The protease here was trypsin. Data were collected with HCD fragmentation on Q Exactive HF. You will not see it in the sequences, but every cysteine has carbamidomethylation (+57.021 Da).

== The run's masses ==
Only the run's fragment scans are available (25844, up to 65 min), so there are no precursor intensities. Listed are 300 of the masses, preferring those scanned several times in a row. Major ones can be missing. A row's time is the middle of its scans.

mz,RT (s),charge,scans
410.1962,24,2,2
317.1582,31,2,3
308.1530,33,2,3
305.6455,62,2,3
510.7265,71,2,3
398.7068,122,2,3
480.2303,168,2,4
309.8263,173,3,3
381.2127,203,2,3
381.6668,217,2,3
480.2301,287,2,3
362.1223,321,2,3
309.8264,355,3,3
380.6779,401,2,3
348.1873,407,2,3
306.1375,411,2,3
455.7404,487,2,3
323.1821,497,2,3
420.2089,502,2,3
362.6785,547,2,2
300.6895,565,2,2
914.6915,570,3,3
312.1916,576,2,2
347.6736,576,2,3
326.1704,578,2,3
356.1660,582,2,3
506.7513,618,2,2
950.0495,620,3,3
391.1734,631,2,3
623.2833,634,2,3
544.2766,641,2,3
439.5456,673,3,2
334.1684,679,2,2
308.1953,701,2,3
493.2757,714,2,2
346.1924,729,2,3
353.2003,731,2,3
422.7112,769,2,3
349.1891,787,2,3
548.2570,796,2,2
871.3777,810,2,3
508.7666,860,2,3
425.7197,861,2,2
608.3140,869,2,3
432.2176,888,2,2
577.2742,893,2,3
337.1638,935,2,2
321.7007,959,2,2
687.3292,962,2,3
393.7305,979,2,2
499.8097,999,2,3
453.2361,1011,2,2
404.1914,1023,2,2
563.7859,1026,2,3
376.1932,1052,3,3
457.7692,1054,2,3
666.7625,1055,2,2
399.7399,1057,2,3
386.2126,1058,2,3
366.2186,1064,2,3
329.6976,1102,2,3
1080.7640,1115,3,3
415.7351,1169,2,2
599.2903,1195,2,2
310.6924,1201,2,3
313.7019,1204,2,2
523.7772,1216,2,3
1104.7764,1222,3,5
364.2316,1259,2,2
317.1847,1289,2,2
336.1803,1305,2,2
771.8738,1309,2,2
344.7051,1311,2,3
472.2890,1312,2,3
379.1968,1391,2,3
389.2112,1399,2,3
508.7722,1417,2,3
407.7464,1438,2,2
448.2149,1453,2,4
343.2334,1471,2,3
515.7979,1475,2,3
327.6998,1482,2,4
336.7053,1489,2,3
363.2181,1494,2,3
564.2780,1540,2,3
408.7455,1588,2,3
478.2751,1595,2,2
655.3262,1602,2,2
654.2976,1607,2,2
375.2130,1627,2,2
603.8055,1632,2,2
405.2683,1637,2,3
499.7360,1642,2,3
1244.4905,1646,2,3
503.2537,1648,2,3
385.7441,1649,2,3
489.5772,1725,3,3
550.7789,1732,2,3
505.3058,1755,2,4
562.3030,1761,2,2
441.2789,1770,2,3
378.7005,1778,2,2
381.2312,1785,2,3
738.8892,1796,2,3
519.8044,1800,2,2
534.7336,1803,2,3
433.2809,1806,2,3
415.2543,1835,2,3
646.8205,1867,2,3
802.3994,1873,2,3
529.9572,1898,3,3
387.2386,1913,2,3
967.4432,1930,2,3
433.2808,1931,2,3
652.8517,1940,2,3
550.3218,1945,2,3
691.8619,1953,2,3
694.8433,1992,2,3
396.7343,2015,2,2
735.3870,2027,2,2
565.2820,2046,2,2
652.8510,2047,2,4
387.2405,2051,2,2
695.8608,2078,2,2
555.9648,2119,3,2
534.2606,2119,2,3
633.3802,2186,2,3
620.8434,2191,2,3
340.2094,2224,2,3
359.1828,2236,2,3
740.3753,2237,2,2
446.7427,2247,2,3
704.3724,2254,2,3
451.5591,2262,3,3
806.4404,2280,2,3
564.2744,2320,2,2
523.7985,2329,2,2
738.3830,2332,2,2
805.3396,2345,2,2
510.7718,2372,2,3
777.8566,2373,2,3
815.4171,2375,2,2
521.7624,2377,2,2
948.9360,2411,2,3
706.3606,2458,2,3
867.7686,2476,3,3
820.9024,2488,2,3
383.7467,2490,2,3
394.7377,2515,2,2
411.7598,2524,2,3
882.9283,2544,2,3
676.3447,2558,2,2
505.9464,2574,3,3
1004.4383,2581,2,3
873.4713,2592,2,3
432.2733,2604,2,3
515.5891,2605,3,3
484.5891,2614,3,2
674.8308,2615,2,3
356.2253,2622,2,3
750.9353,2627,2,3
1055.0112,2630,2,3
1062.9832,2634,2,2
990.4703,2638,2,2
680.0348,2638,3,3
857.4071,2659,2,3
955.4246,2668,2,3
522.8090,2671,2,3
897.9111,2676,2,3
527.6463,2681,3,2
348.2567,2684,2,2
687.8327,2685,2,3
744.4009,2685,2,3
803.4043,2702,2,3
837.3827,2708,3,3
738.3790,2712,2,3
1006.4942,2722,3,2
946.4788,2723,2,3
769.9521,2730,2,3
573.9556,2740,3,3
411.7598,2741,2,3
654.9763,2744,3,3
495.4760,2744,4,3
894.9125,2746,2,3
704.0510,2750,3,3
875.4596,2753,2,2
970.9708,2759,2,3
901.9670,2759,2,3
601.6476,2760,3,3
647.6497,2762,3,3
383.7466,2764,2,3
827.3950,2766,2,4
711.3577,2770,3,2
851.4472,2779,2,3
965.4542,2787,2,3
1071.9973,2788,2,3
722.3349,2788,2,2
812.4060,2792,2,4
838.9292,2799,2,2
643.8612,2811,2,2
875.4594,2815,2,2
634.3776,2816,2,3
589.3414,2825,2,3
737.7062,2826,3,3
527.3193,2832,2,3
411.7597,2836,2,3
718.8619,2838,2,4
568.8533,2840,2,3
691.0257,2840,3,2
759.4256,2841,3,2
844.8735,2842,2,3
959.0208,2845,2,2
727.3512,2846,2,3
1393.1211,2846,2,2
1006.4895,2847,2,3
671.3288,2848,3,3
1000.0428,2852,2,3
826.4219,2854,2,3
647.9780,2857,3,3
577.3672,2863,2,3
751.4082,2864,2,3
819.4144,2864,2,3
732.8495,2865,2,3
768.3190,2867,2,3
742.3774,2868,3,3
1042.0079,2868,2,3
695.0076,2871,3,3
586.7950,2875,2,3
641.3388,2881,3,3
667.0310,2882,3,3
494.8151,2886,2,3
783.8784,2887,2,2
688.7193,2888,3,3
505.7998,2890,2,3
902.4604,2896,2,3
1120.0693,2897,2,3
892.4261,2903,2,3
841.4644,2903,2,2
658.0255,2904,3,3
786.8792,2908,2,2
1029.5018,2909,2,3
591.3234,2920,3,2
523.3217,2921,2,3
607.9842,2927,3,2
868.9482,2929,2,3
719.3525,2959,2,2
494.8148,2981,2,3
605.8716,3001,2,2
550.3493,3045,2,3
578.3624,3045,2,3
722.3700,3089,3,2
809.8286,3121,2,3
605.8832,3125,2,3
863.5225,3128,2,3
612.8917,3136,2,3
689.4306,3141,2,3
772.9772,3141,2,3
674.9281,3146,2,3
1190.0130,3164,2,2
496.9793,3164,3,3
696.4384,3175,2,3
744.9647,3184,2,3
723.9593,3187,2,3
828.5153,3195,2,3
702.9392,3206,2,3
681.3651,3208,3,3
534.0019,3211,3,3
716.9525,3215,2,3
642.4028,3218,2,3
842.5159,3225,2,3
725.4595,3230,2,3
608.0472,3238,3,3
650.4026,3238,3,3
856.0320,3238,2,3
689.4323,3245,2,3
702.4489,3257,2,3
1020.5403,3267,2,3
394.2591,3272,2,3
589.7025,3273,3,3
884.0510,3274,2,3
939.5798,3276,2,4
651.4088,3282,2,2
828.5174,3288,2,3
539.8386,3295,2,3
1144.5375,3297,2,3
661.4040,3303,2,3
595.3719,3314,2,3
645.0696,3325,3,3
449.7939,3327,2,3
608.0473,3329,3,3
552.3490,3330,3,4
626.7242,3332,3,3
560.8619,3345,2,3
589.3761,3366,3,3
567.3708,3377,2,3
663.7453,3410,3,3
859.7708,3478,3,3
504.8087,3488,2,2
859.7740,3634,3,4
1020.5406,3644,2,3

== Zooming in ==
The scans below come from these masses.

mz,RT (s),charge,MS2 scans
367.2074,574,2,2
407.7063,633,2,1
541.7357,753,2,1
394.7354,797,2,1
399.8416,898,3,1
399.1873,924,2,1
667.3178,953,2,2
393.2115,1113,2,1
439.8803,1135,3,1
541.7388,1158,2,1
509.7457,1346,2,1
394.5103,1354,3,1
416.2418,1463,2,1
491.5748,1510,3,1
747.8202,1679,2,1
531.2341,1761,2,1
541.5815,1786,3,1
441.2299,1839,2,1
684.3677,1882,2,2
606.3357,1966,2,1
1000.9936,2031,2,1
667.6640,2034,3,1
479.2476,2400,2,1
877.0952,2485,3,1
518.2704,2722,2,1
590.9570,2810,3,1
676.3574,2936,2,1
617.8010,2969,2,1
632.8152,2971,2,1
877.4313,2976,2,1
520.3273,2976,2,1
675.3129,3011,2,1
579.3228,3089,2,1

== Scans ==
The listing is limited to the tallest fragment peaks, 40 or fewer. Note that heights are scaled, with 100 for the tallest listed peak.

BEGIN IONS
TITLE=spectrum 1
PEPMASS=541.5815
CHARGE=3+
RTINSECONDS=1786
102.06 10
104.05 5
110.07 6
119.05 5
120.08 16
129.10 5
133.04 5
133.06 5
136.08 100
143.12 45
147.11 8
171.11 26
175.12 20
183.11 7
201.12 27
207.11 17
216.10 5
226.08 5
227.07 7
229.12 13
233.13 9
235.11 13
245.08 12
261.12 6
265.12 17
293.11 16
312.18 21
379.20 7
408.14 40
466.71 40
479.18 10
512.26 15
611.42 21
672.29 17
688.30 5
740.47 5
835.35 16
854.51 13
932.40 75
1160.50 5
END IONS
Proposed sequence: VAYEDIPYCAEHR (0.99)
Fragment annotation: y1 (175.12), y2 (312.18), y4 (512.26), y5 (672.29), y6 (835.35), y7 (932.40), y7(2+) (466.71), y9 (1160.50), b2 (171.11), a2 (143.12), internal-DI-28 (201.12), internal-AY-28 (207.11), internal-ED-18 (227.07), internal-DI (229.12), internal-PY-28 (233.13), internal-AY (235.11), internal-ED (245.08), internal-PY (261.12), internal-YE-28 (265.12), internal-YE (293.11), internal-YED (408.14), internal-AYED (479.18), E immonium (102.06), H immonium (110.07), C(cam) immonium (133.04), Y immonium (136.08)

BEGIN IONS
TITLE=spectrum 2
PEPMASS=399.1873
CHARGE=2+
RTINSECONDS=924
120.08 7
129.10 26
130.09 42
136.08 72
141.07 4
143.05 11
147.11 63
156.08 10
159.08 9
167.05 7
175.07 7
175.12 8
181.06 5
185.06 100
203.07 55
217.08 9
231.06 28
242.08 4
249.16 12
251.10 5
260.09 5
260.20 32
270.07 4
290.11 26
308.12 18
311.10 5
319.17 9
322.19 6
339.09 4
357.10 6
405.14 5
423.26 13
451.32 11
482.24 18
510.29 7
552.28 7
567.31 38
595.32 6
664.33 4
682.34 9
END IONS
Proposed sequence: DDGSYIK (0.99)
Fragment annotation: y1 (147.11), y2 (260.20), y3 (423.26), y4 (510.29), y5 (567.31), y6 (682.34), b2 (231.06), y1-18 (129.10), y1-17 (130.09), y6-18 (664.33), b3-18 (270.07), b4-18 (357.10), a2 (203.07), a3 (260.09), internal-SY (251.10), internal-GSY-18 (290.11), internal-GSY (308.12), Y immonium (136.08)

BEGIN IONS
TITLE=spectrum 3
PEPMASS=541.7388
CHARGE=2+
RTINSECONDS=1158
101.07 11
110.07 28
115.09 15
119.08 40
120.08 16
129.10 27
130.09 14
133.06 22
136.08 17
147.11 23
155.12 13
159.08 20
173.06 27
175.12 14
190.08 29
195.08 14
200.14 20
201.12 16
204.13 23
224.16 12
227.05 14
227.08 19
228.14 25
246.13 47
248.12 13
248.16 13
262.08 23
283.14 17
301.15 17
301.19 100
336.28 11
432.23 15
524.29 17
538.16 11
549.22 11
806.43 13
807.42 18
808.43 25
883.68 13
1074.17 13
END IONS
Proposed sequence: TCM(ox)ELMPGK (0.99)
Fragment annotation: y1 (147.11), y2 (204.13), y3 (301.19), y4 (432.23), b2 (262.08), b4 (538.16), y1-18 (129.10), y1-17 (130.09)

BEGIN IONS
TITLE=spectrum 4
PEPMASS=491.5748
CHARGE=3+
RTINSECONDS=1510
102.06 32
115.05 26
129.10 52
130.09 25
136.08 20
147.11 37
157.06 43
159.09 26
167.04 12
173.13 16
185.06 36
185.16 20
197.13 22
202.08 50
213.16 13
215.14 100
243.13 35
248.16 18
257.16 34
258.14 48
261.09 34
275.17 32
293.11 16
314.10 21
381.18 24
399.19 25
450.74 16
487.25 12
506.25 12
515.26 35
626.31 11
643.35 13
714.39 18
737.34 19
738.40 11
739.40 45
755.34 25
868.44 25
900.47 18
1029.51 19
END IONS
Proposed sequence: SNEIEWARPDQK (0.99)
Fragment annotation: y1 (147.11), y2 (275.17), y4 (487.25), y5 (643.35), y6 (714.39), y7 (900.47), y7(2+) (450.74), y8 (1029.51), y8(2+) (515.26), b2 (202.08), y1-18 (129.10), y1-17 (130.09), y2-18 (257.16), y2-17 (258.14), y8-18(2+) (506.25), b2-17 (185.06), b3-17 (314.10), E immonium (102.06), W immonium (159.09)

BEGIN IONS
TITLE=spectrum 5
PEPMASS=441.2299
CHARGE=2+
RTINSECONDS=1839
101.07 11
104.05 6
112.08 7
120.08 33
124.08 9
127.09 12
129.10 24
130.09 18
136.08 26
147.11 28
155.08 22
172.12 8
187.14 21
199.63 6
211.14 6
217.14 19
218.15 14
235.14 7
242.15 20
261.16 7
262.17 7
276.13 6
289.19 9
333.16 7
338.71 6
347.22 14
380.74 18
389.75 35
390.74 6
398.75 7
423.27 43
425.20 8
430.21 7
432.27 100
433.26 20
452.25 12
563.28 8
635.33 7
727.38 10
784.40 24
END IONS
Proposed sequence: PGFQYAAK (0.99)
Fragment annotation: y1 (147.11), y2 (218.15), y3 (289.19), y4 (452.25), y6 (727.38), y7 (784.40), b2 (155.08), b4 (430.21), y1-18 (129.10), y1-17 (130.09), y5-17 (563.28), a2 (127.09), internal-GFQ (333.16), Q immonium (101.07), F immonium (120.08), Y immonium (136.08)

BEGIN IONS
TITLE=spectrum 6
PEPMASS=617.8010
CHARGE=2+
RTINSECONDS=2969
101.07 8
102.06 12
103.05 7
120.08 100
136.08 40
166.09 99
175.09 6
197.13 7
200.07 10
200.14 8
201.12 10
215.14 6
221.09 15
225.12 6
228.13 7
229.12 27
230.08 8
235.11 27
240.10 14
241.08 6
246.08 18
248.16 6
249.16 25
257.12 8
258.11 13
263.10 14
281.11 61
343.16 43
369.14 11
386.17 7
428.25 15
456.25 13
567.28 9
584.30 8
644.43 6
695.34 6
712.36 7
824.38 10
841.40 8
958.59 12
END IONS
Proposed sequence: LDNLQQEIDF (0.99)
Fragment annotation: y1 (166.09), y2 (281.11), b2 (229.12), b3 (343.16), b4 (456.25), b5 (584.30), b6 (712.36), b7 (841.40), y2-18 (263.10), b5-17 (567.28), b6-17 (695.34), b7-17 (824.38), a2 (201.12), a4 (428.25), internal-NL-28 (200.14), internal-NL (228.13), internal-DN (230.08), internal-QE-18 (240.10), internal-QQ (257.12), internal-QE (258.11), internal-QQE (386.17), Q immonium (101.07), E immonium (102.06), F immonium (120.08)

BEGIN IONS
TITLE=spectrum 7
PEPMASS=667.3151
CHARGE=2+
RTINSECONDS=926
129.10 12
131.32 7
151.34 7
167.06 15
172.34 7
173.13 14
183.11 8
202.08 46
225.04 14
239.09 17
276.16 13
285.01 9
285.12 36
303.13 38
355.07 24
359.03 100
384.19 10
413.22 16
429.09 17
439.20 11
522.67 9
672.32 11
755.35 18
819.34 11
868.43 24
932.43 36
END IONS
Proposed sequence: SNTVIM(ox)MQHEK (0.90); else SNTVIMM(ox)QHEK (0.10)
Positional isomers that this scan does not fully resolve.
Fragment annotation (top candidate): y2 (276.16), y3 (413.22), y5 (672.32), y6 (819.34), y7 (932.43), b2 (202.08), b3 (303.13), y1-18 (129.10), y6-64 (755.35), y7-64 (868.43), b3-18 (285.12), b4-18 (384.19)

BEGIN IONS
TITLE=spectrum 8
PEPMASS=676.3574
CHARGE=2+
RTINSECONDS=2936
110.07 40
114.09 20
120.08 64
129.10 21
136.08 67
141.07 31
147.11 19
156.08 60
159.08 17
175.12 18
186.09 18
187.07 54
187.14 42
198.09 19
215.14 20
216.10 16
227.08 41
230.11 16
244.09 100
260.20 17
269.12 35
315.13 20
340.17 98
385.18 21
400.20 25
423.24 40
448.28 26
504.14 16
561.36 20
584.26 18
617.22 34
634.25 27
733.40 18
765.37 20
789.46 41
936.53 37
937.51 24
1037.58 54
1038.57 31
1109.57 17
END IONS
Proposed sequence: ADGATFLDISTLK (0.99)
Fragment annotation: y1 (147.11), y2 (260.20), y4 (448.28), y5 (561.36), y7 (789.46), y8 (936.53), y9 (1037.58), b2 (187.07), b3 (244.09), b4 (315.13), y1-18 (129.10), a2 (159.08), a3 (216.10), internal-GAT (230.11), F immonium (120.08)

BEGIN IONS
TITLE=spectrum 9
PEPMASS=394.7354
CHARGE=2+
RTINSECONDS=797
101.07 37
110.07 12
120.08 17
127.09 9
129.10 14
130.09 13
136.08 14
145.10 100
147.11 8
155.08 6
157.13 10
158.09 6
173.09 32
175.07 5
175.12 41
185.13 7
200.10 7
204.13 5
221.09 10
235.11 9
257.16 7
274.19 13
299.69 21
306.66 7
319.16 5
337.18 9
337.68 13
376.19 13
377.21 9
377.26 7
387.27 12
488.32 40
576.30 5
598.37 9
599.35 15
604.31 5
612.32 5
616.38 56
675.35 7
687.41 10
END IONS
Proposed sequence: TAQTLVR (0.99)
Fragment annotation: y1 (175.12), y2 (274.19), y3 (387.27), y4 (488.32), y5 (616.38), y6 (687.41), b2 (173.09), y1-17 (158.09), y2-17 (257.16), y5-18 (598.37), y5-17 (599.35), y5-18(2+) (299.69), b2-18 (155.08), a2 (145.10), internal-AQ (200.10), Q immonium (101.07)

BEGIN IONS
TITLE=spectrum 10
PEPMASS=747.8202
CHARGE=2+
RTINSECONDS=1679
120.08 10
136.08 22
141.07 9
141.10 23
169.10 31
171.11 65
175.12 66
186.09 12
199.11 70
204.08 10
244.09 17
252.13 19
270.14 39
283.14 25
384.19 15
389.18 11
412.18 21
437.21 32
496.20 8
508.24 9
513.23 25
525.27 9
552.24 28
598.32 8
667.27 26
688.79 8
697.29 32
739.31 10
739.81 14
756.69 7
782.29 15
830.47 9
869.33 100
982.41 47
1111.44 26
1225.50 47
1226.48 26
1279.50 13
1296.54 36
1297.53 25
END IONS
Proposed sequence: TPANEISDDDFDR (0.99)
Fragment annotation: y1 (175.12), y3 (437.21), y4 (552.24), y5 (667.27), y6 (782.29), y7 (869.33), y8 (982.41), y10 (1225.50), y11 (1296.54), y12(2+) (697.29), b2 (199.11), b3 (270.14), b4 (384.19), b5 (513.23), y11-17 (1279.50), y12-17(2+) (688.79), b3-18 (252.13), b5-17 (496.20), a2 (171.11), prec-17(2+) (739.31), internal-PA-28 (141.10), internal-PA (169.10), internal-AN (186.09), internal-NE (244.09), internal-PAN (283.14), internal-PANE (412.18), internal-PANEI (525.27), F immonium (120.08), prec-17(2+) iso1 (739.81)

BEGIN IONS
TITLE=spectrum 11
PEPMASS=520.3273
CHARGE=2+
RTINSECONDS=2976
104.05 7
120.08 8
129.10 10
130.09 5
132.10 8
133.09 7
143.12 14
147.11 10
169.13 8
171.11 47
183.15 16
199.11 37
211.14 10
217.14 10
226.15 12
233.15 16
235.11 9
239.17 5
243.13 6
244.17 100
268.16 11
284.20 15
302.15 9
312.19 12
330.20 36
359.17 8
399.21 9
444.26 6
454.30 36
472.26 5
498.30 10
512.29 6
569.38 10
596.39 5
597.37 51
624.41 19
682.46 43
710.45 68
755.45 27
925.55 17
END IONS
Proposed sequence: RVEIVIPTI (0.90)
Fragment annotation: y1 (132.10), y2 (233.15), y3 (330.20), b4 (498.30), b5 (597.37), b6 (710.45), y3-18 (312.19), a6 (682.46)
Probably mixed in: IGIMGIPIPK, 2+, precursor 519.82. Ions: y1 (147.11), b2 (171.11), y2 (244.17), b3 (284.20), y4 (454.30), b5 (472.26), y6 (624.41), y7 (755.45), y9 (925.55)

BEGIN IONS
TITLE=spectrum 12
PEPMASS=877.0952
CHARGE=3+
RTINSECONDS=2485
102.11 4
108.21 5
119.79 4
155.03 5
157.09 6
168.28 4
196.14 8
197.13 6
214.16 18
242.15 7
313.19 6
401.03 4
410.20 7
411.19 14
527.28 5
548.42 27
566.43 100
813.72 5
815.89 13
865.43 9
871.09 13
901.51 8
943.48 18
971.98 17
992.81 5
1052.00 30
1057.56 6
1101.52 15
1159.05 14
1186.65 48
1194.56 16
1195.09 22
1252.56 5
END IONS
Proposed sequence: QLADVCGGVVGATRPATEDEW(diox)IPR (0.30); else another sequence or form (0.70)
Fragment annotation: y14(2+) (815.89), y15(2+) (865.43), y17(2+) (943.48), y18(2+) (971.98), y19(2+) (1052.00), y20(2+) (1101.52), y21(2+) (1159.05), y22(2+) (1194.56), b2 (242.15), b3 (313.19), b5 (527.28), b4-18 (410.20), b4-17 (411.19), a2 (214.16), prec-18(3+) (871.09)

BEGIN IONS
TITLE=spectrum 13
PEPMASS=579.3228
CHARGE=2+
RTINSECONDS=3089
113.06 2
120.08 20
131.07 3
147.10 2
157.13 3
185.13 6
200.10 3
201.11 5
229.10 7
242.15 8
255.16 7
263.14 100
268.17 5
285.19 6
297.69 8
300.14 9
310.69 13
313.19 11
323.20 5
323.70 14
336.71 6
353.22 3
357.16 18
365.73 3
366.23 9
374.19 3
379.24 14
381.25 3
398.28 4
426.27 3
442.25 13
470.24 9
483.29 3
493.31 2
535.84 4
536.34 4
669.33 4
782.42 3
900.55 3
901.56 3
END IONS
Proposed sequence: IAAGLPMAGIPF (0.80); else another sequence or form (0.20)
Fragment annotation: y2 (263.14), b2 (185.13), b4 (313.19), b5 (426.27), b9 (782.42), a2 (157.13), a4 (285.19), a5 (398.28), internal-AAG (200.10), internal-PM-28 (201.11), internal-PM (229.10), internal-AGL (242.15), internal-GLP (268.17), internal-PMA (300.14), internal-PMAG (357.16), internal-PMAGI (470.24), F immonium (120.08)

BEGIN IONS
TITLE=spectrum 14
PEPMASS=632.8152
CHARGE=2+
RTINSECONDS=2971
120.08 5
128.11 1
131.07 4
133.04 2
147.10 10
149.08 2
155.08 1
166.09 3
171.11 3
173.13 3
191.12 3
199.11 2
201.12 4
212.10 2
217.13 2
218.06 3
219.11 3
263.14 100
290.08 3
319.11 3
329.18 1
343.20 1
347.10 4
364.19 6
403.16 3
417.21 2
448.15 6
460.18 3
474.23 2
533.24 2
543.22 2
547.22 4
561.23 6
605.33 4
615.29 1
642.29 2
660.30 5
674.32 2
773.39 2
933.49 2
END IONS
Proposed sequence: VTGCEIIGATPF (0.99)
Fragment annotation: y1 (166.09), y2 (263.14), y3 (364.19), y6 (605.33), b2 (201.12), b5 (547.22), b6 (660.30), b7 (773.39), y4-18 (417.21), y5-18 (474.23), b6-18 (642.29), a2 (173.13), internal-IG (171.11), internal-TP (199.11), internal-GC (218.06), internal-CE (290.08), internal-TGC (319.11), internal-IGAT (343.20), internal-GCE (347.10), internal-CEI (403.16), internal-TGCE (448.15), internal-GCEI (460.18), F immonium (120.08), C(cam) immonium (133.04)

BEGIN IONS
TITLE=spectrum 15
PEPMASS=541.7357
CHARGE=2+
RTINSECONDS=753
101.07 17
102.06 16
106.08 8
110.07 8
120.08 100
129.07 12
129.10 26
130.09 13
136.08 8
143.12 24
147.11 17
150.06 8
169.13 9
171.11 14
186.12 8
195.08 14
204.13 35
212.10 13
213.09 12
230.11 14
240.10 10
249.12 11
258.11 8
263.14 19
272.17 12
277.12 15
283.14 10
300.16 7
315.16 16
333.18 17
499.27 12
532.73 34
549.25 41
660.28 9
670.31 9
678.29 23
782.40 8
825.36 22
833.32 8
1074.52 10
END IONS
Proposed sequence: QEFESEEGK (0.99)
Fragment annotation: y1 (147.11), y2 (204.13), y3 (333.18), y5 (549.25), y6 (678.29), y7 (825.36), b2 (258.11), y1-18 (129.10), y1-17 (130.09), y2-18 (186.12), y3-18 (315.16), y6-18 (660.28), b2-18 (240.10), a1 (101.07), a2 (230.11), prec-18(2+) (532.73), internal-EF-28 (249.12), internal-EF (277.12), E immonium (102.06), F immonium (120.08)

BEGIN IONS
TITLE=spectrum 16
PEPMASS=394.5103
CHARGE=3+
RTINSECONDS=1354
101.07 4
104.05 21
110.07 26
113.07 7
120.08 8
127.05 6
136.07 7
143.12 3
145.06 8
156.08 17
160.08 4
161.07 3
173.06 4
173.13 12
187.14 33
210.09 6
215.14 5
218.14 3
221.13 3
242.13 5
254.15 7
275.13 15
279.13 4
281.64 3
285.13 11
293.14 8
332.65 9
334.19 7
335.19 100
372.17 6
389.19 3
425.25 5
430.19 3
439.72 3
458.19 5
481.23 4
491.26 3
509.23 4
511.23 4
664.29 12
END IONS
Proposed sequence: DGMTISFHHH (0.99)
Fragment annotation: y1 (156.08), y2 (293.14), y3 (430.19), y5 (664.29), y5(2+) (332.65), y6(2+) (389.19), y7(2+) (439.72), b2 (173.06), y2-18 (275.13), a2 (145.06), internal-SFH (372.17), internal-SFHH (509.23), M immonium (104.05), H immonium (110.07), F immonium (120.08)

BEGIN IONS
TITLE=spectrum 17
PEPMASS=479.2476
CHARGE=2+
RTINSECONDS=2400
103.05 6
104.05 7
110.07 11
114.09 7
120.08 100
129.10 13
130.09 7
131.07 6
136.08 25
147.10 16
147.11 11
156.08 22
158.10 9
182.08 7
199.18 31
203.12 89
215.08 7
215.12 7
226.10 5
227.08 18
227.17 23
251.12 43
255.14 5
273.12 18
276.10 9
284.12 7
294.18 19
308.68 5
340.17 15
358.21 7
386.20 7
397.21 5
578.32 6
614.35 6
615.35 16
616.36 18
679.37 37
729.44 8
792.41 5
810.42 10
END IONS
Proposed sequence: FMTGNIFK (0.99)
Fragment annotation: y1 (147.11), y2 (294.18), y5 (578.32), y6 (679.37), y7 (810.42), y1-18 (129.10), y1-17 (130.09), y7-18 (792.41), a2 (251.12), internal-TGN (273.12), internal-TGNI (386.20), M immonium (104.05), F immonium (120.08)

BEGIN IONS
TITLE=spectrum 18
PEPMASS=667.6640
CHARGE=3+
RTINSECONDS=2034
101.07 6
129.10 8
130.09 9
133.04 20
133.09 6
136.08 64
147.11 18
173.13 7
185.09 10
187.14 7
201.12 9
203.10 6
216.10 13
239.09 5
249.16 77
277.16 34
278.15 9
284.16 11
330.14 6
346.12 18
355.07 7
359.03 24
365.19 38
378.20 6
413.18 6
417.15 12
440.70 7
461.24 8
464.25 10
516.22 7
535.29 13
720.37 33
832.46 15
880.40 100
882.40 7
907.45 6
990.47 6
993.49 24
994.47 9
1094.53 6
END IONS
Proposed sequence: IYTTVTNNTICGQAVSMK (0.99)
Fragment annotation: y1 (147.11), y2 (278.15), y3 (365.19), y4 (464.25), y5 (535.29), y7 (720.37), y8 (880.40), y8(2+) (440.70), y9 (993.49), y10 (1094.53), b2 (277.16), b3 (378.20), b8 (907.45), y1-18 (129.10), y1-17 (130.09), b4-18 (461.24), a2 (249.16), internal-TV-28 (173.13), internal-TT-18 (185.09), internal-TV (201.12), internal-TT (203.10), internal-TN (216.10), internal-TNN (330.14), internal-CGQ (346.12), internal-CGQA (417.15), Q immonium (101.07), C(cam) immonium (133.04), Y immonium (136.08)

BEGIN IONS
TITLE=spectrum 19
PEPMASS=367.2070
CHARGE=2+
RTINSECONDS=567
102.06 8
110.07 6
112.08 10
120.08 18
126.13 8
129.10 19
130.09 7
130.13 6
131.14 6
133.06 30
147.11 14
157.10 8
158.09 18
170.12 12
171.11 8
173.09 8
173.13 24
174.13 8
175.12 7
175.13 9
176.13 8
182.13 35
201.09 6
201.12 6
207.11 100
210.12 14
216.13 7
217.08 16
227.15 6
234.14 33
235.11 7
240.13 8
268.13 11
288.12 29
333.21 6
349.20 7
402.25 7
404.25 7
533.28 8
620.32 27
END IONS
Proposed sequence: ISEAVSK (0.98)
Fragment annotation: y1 (147.11), y2 (234.14), y3 (333.21), y4 (404.25), y6 (620.32), b2 (201.12), y1-18 (129.10), y1-17 (130.09), y2-18 (216.13), a2 (173.13), internal-SEA (288.12), E immonium (102.06)

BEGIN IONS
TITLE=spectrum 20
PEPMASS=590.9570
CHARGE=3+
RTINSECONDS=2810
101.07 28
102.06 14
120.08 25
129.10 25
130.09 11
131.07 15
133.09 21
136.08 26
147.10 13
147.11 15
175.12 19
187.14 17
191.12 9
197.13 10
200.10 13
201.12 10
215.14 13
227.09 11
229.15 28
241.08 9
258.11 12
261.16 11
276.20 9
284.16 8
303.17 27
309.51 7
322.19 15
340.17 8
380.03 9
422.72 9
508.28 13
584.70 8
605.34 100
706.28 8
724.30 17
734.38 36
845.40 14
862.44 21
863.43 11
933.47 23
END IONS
Proposed sequence: ADM(ox)GIGYLAQEPSVFR isolated at M+1 (0.99)
Fragment annotation: y1 (175.12), y2 (322.19), y4 (508.28), y5 (605.34), y5(2+) (303.17), y6 (734.38), y7 (862.44), y8 (933.47), b7 (724.30), y7-18(2+) (422.72), b7-18 (706.28), internal-AQ (200.10), internal-QE (258.11), internal-PSV (284.16), Q immonium (101.07), E immonium (102.06), F immonium (120.08), Y immonium (136.08)

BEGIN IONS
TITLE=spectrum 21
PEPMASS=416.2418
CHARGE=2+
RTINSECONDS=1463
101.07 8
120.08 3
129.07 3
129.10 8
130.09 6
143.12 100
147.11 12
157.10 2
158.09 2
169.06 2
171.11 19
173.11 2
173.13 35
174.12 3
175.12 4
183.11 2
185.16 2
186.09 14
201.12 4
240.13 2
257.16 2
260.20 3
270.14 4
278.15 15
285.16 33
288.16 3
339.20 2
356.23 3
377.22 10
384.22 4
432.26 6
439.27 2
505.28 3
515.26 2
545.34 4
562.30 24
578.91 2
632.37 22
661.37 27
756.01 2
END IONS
Proposed sequence: GIVGQVMK (0.99)
Fragment annotation: y1 (147.11), y2 (278.15), y3 (377.22), y4 (505.28), y5 (562.30), y6 (661.37), b2 (171.11), y1-18 (129.10), y1-17 (130.09), a2 (143.12), internal-VG (157.10), internal-GQ-28 (158.09), internal-GQ (186.09), internal-VGQ (285.16), internal-VGQV (384.22), Q immonium (101.07)

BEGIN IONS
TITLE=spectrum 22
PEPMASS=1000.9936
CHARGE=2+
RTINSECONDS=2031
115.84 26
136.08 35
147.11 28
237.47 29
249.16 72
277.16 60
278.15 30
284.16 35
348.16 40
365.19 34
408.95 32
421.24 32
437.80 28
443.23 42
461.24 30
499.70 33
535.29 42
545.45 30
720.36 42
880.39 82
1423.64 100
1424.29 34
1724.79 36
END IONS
Same neutral mass as scan 18, at another charge and at about the same time. The peaks in common include scan 18's b2, y1, y2, y3, y5, y7 and y8.
Proposed sequence: IYTTVTNNTICGQAVSMK (0.90)
Fragment annotation: y1 (147.11), y2 (278.15), y3 (365.19), y5 (535.29), y7 (720.36), y8 (880.39), y13 (1423.64), b2 (277.16), y3-17 (348.16), b4-18 (461.24), a2 (249.16), Y immonium (136.08)

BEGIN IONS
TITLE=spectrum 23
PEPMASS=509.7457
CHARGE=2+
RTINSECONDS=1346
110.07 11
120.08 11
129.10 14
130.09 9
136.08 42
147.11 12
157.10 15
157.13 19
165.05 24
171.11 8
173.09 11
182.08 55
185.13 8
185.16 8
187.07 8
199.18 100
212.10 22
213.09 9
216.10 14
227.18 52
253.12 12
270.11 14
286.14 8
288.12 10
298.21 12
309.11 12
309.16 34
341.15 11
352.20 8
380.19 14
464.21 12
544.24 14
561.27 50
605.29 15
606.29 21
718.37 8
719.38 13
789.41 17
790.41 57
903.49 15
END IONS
Proposed sequence: VGETAPPNAY (0.99)
Fragment annotation: y1 (182.08), y2 (253.12), y4 (464.21), y5 (561.27), b2 (157.10), b3 (286.14), y5-17 (544.24), a2 (129.10), internal-GET-18 (270.11), internal-GET (288.12), internal-PPN (309.16), internal-APPN (380.19), Y immonium (136.08)

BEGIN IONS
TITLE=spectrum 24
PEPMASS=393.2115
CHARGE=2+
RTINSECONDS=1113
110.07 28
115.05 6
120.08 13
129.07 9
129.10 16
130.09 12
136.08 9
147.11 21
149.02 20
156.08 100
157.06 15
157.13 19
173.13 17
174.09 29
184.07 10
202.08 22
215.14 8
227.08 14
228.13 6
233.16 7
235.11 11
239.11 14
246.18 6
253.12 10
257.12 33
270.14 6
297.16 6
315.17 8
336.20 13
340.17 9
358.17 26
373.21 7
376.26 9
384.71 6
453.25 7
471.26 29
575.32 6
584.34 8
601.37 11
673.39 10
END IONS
Proposed sequence: no reliable match

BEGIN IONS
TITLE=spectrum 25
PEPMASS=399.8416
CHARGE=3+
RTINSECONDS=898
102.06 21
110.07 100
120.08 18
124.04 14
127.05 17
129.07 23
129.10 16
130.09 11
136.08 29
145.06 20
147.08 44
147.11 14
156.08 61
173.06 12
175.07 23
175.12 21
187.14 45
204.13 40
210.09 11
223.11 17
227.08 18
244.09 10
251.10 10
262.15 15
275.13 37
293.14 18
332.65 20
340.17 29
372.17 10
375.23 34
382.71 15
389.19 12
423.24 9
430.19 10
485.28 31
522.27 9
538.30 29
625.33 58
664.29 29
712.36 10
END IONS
Relative to scan 16, the neutral mass is about 15.99 Da heavier. Recurring here: scan 16's b2, y1, y2, y3, y5, y5(2+) and y6(2+).
Proposed sequence: DGM(ox)TISFHHH (0.99)
Fragment annotation: y1 (156.08), y2 (293.14), y3 (430.19), y5 (664.29), y5(2+) (332.65), y6(2+) (389.19), b2 (173.06), y2-18 (275.13), a2 (145.06), internal-SFH (372.17), H immonium (110.07), F immonium (120.08)

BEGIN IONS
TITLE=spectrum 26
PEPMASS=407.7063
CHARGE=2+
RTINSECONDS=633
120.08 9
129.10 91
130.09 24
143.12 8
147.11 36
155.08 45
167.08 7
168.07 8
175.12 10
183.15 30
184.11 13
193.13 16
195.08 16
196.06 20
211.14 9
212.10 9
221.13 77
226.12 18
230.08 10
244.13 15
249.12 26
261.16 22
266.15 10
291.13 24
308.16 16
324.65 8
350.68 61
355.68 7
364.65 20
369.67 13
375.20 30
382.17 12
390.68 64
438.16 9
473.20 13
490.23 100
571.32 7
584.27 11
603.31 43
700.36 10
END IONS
Proposed sequence: NPLDNNK (0.99)
Fragment annotation: y1 (147.11), y2 (261.16), y3 (375.20), y4 (490.23), y5 (603.31), y6 (700.36), y6(2+) (350.68), b2 (212.10), y1-18 (129.10), y1-17 (130.09), y2-17 (244.13), y4-17 (473.20), b2-17 (195.08), b3-17 (308.16), a2 (184.11), internal-PL-28 (183.15), internal-PL (211.14), internal-DN (230.08)

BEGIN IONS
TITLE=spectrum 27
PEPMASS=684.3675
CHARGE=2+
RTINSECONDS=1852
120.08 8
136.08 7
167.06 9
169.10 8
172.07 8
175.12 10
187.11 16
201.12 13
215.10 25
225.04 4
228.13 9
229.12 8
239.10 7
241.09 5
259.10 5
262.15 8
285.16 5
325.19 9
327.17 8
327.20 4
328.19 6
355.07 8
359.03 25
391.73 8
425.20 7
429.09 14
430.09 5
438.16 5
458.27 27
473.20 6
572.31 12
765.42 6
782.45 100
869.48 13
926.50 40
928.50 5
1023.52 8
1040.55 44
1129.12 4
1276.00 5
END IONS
Proposed sequence: VDINGSPINPVSR (0.99)
Fragment annotation: y1 (175.12), y2 (262.15), y4 (458.27), y5 (572.31), y7 (782.45), y7(2+) (391.73), y8 (869.48), y9 (926.50), y10 (1040.55), b2 (215.10), b3 (328.19), y7-17 (765.42), y10-17 (1023.52), b4-17 (425.20), a2 (187.11), internal-NG (172.07), internal-DI-28 (201.12), internal-IN (228.13), internal-DI (229.12), internal-NGS-18 (241.09), internal-NGS (259.10), internal-ING (285.16), internal-PIN (325.19)

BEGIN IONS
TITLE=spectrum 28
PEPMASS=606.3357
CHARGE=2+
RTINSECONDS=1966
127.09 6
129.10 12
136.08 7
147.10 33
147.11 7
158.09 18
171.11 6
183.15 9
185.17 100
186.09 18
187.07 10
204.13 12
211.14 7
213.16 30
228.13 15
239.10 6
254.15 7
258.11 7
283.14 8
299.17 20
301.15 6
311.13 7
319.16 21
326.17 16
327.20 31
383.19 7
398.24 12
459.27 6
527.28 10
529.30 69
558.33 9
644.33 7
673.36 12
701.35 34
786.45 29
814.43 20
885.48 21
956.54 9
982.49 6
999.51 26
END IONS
Proposed sequence: VINALGDPIDGK (0.99)
Fragment annotation: y1 (147.11), y2 (204.13), y3 (319.16), y5 (529.30), y6 (644.33), y7 (701.35), y8 (814.43), y10 (999.51), b2 (213.16), b3 (327.20), b4 (398.24), y1-18 (129.10), y3-18 (301.15), y10-17 (982.49), a2 (185.17), internal-NA-28 (158.09), internal-LG (171.11), internal-PI-28 (183.15), internal-NA (186.09), internal-PI (211.14), internal-IN (228.13), internal-INA (299.17), internal-DPI (326.17), internal-LGDP (383.19)

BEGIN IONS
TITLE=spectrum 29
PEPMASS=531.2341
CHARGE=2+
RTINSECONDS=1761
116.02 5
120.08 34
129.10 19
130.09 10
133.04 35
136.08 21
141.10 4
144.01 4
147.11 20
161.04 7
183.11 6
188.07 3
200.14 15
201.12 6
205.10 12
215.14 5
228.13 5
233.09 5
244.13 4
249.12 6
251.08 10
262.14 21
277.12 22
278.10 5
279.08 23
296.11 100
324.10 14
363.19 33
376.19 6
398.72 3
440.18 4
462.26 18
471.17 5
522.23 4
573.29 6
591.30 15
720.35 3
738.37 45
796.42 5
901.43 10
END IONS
Proposed sequence: CYFEVTDK (0.99)
Fragment annotation: y1 (147.11), y2 (262.14), y3 (363.19), y4 (462.26), y5 (591.30), y6 (738.37), y7 (901.43), b2 (324.10), b3 (471.17), y1-18 (129.10), y1-17 (130.09), y2-18 (244.13), y5-18 (573.29), y6-18 (720.35), a1 (133.04), a2 (296.11), prec-18(2+) (522.23), internal-VT-18 (183.11), internal-VT (201.12), internal-FE-28 (249.12), internal-FE (277.12), internal-FEV (376.19), internal-YFE (440.18), F immonium (120.08), Y immonium (136.08)

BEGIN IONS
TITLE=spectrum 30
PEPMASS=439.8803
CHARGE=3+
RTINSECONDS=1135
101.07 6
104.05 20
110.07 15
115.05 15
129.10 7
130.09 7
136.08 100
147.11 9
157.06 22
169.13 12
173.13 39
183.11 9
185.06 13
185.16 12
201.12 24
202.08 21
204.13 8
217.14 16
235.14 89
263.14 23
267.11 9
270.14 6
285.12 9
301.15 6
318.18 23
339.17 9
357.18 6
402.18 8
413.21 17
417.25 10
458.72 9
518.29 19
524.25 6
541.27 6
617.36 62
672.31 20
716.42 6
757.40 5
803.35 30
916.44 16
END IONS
Against scan 7, the neutral mass is about 16.00 Da lighter. Recurring here: that scan's b2, y3 and y5. Moved by the same mass: that scan's y6 to 803.35, y7 to 916.44.
Proposed sequence: SNTVIMMQHEK (0.99)
Fragment annotation: y1 (147.11), y3 (413.21), y4 (541.27), y5 (672.31), y6 (803.35), y6(2+) (402.18), y7 (916.44), y7(2+) (458.72), b2 (202.08), y1-18 (129.10), y1-17 (130.09), y4-17 (524.25), b2-17 (185.06), b3-18 (285.12), Q immonium (101.07), M immonium (104.05), H immonium (110.07)

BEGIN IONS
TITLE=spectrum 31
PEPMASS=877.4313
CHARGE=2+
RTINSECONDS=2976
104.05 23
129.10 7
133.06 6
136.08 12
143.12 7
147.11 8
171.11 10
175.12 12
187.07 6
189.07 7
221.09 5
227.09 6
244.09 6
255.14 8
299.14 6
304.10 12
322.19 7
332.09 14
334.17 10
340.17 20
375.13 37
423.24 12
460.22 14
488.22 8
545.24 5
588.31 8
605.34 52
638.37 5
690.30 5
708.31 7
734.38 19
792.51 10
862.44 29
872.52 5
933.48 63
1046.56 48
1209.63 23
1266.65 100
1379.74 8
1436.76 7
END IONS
Proposed sequence: ADMGIGYLAQEPSVFR (0.99)
Fragment annotation: y1 (175.12), y2 (322.19), y5 (605.34), y6 (734.38), y7 (862.44), y8 (933.48), y9 (1046.56), y10 (1209.63), y11 (1266.65), y12 (1379.74), y13 (1436.76), b2 (187.07), b4 (375.13), b5 (488.22), b6 (545.24), b7 (708.31), y5-17 (588.31), b7-18 (690.30), a5 (460.22), internal-GI-28 (143.12), internal-GI (171.11), internal-MG (189.07), internal-GY (221.09), internal-DMG (304.10), internal-IGY (334.17), M immonium (104.05), Y immonium (136.08)

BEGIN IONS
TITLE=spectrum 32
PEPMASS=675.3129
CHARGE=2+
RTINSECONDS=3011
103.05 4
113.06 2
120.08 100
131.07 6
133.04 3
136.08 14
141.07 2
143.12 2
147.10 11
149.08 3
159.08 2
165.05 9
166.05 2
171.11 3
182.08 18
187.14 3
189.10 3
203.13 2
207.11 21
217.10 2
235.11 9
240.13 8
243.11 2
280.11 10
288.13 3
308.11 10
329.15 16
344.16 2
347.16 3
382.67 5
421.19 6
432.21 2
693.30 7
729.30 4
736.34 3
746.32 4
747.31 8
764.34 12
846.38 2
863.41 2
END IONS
Proposed sequence: CFITNGAVASFY (0.99)
Fragment annotation: y1 (182.08), y2 (329.15), b2 (308.11), b3 (421.19), b6 (693.30), b7 (764.34), b8 (863.41), b7-18 (746.32), b7-17 (747.31), b8-17 (846.38), a1 (133.04), a2 (280.11), a7 (736.34), internal-AS-18 (141.07), internal-AV-28 (143.12), internal-AS (159.08), internal-AV (171.11), internal-SF-28 (207.11), internal-SF-18 (217.10), internal-SF (235.11), internal-NGA (243.11), internal-TNGA (344.16), F immonium (120.08), Y immonium (136.08)

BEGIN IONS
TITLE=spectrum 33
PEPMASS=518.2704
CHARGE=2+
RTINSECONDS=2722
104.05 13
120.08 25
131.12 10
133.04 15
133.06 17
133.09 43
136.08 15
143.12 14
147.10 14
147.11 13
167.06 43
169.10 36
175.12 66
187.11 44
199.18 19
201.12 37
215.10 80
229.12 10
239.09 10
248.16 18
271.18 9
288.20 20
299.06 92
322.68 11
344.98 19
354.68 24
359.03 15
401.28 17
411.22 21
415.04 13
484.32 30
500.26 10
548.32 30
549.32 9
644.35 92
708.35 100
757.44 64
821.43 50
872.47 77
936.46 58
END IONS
Proposed sequence: VDICM(ox)LLR (0.99)
Fragment annotation: y1 (175.12), y2 (288.20), y3 (401.28), y4 (548.32), y5 (708.35), y5(2+) (354.68), y6 (821.43), y6(2+) (411.22), y7 (936.46), b2 (215.10), y2-17 (271.18), y4-64 (484.32), y5-64 (644.35), y5-64(2+) (322.68), y6-64 (757.44), y7-64 (872.47), a2 (187.11), internal-DI-28 (201.12), internal-DI (229.12), M immonium (104.05), C(cam) immonium (133.04)

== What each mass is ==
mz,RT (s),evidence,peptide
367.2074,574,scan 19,ISEAVSK
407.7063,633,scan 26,NPLDNNK
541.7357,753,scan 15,QEFESEEGK
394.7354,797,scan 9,TAQTLVR
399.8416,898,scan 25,DGM(ox)TISFHHH
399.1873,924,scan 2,DDGSYIK
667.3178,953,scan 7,SNTVIM(ox)MQHEK (site uncertain)
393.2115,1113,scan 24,no label
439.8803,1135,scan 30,SNTVIMMQHEK
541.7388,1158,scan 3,TCM(ox)ELMPGK
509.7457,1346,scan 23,VGETAPPNAY
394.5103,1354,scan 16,DGMTISFHHH
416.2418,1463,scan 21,GIVGQVMK
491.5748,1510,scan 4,SNEIEWARPDQK
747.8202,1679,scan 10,TPANEISDDDFDR
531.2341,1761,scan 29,CYFEVTDK
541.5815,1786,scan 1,VAYEDIPYCAEHR
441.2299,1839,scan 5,PGFQYAAK
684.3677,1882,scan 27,VDINGSPINPVSR
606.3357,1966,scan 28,VINALGDPIDGK
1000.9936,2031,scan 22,IYTTVTNNTICGQAVSMK
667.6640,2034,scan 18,IYTTVTNNTICGQAVSMK
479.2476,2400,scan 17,FMTGNIFK
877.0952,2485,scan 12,QLADVCGGVVGATRPATEDEW(diox)IPR (only a guess)
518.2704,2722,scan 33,VDICM(ox)LLR
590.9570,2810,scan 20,ADM(ox)GIGYLAQEPSVFR isolated at M+1
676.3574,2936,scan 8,ADGATFLDISTLK
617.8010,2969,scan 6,LDNLQQEIDF
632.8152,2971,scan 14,VTGCEIIGATPF
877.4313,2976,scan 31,ADMGIGYLAQEPSVFR
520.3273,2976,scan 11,RVEIVIPTI
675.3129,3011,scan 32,CFITNGAVASFY
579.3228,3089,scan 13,IAAGLPMAGIPF (uncertain)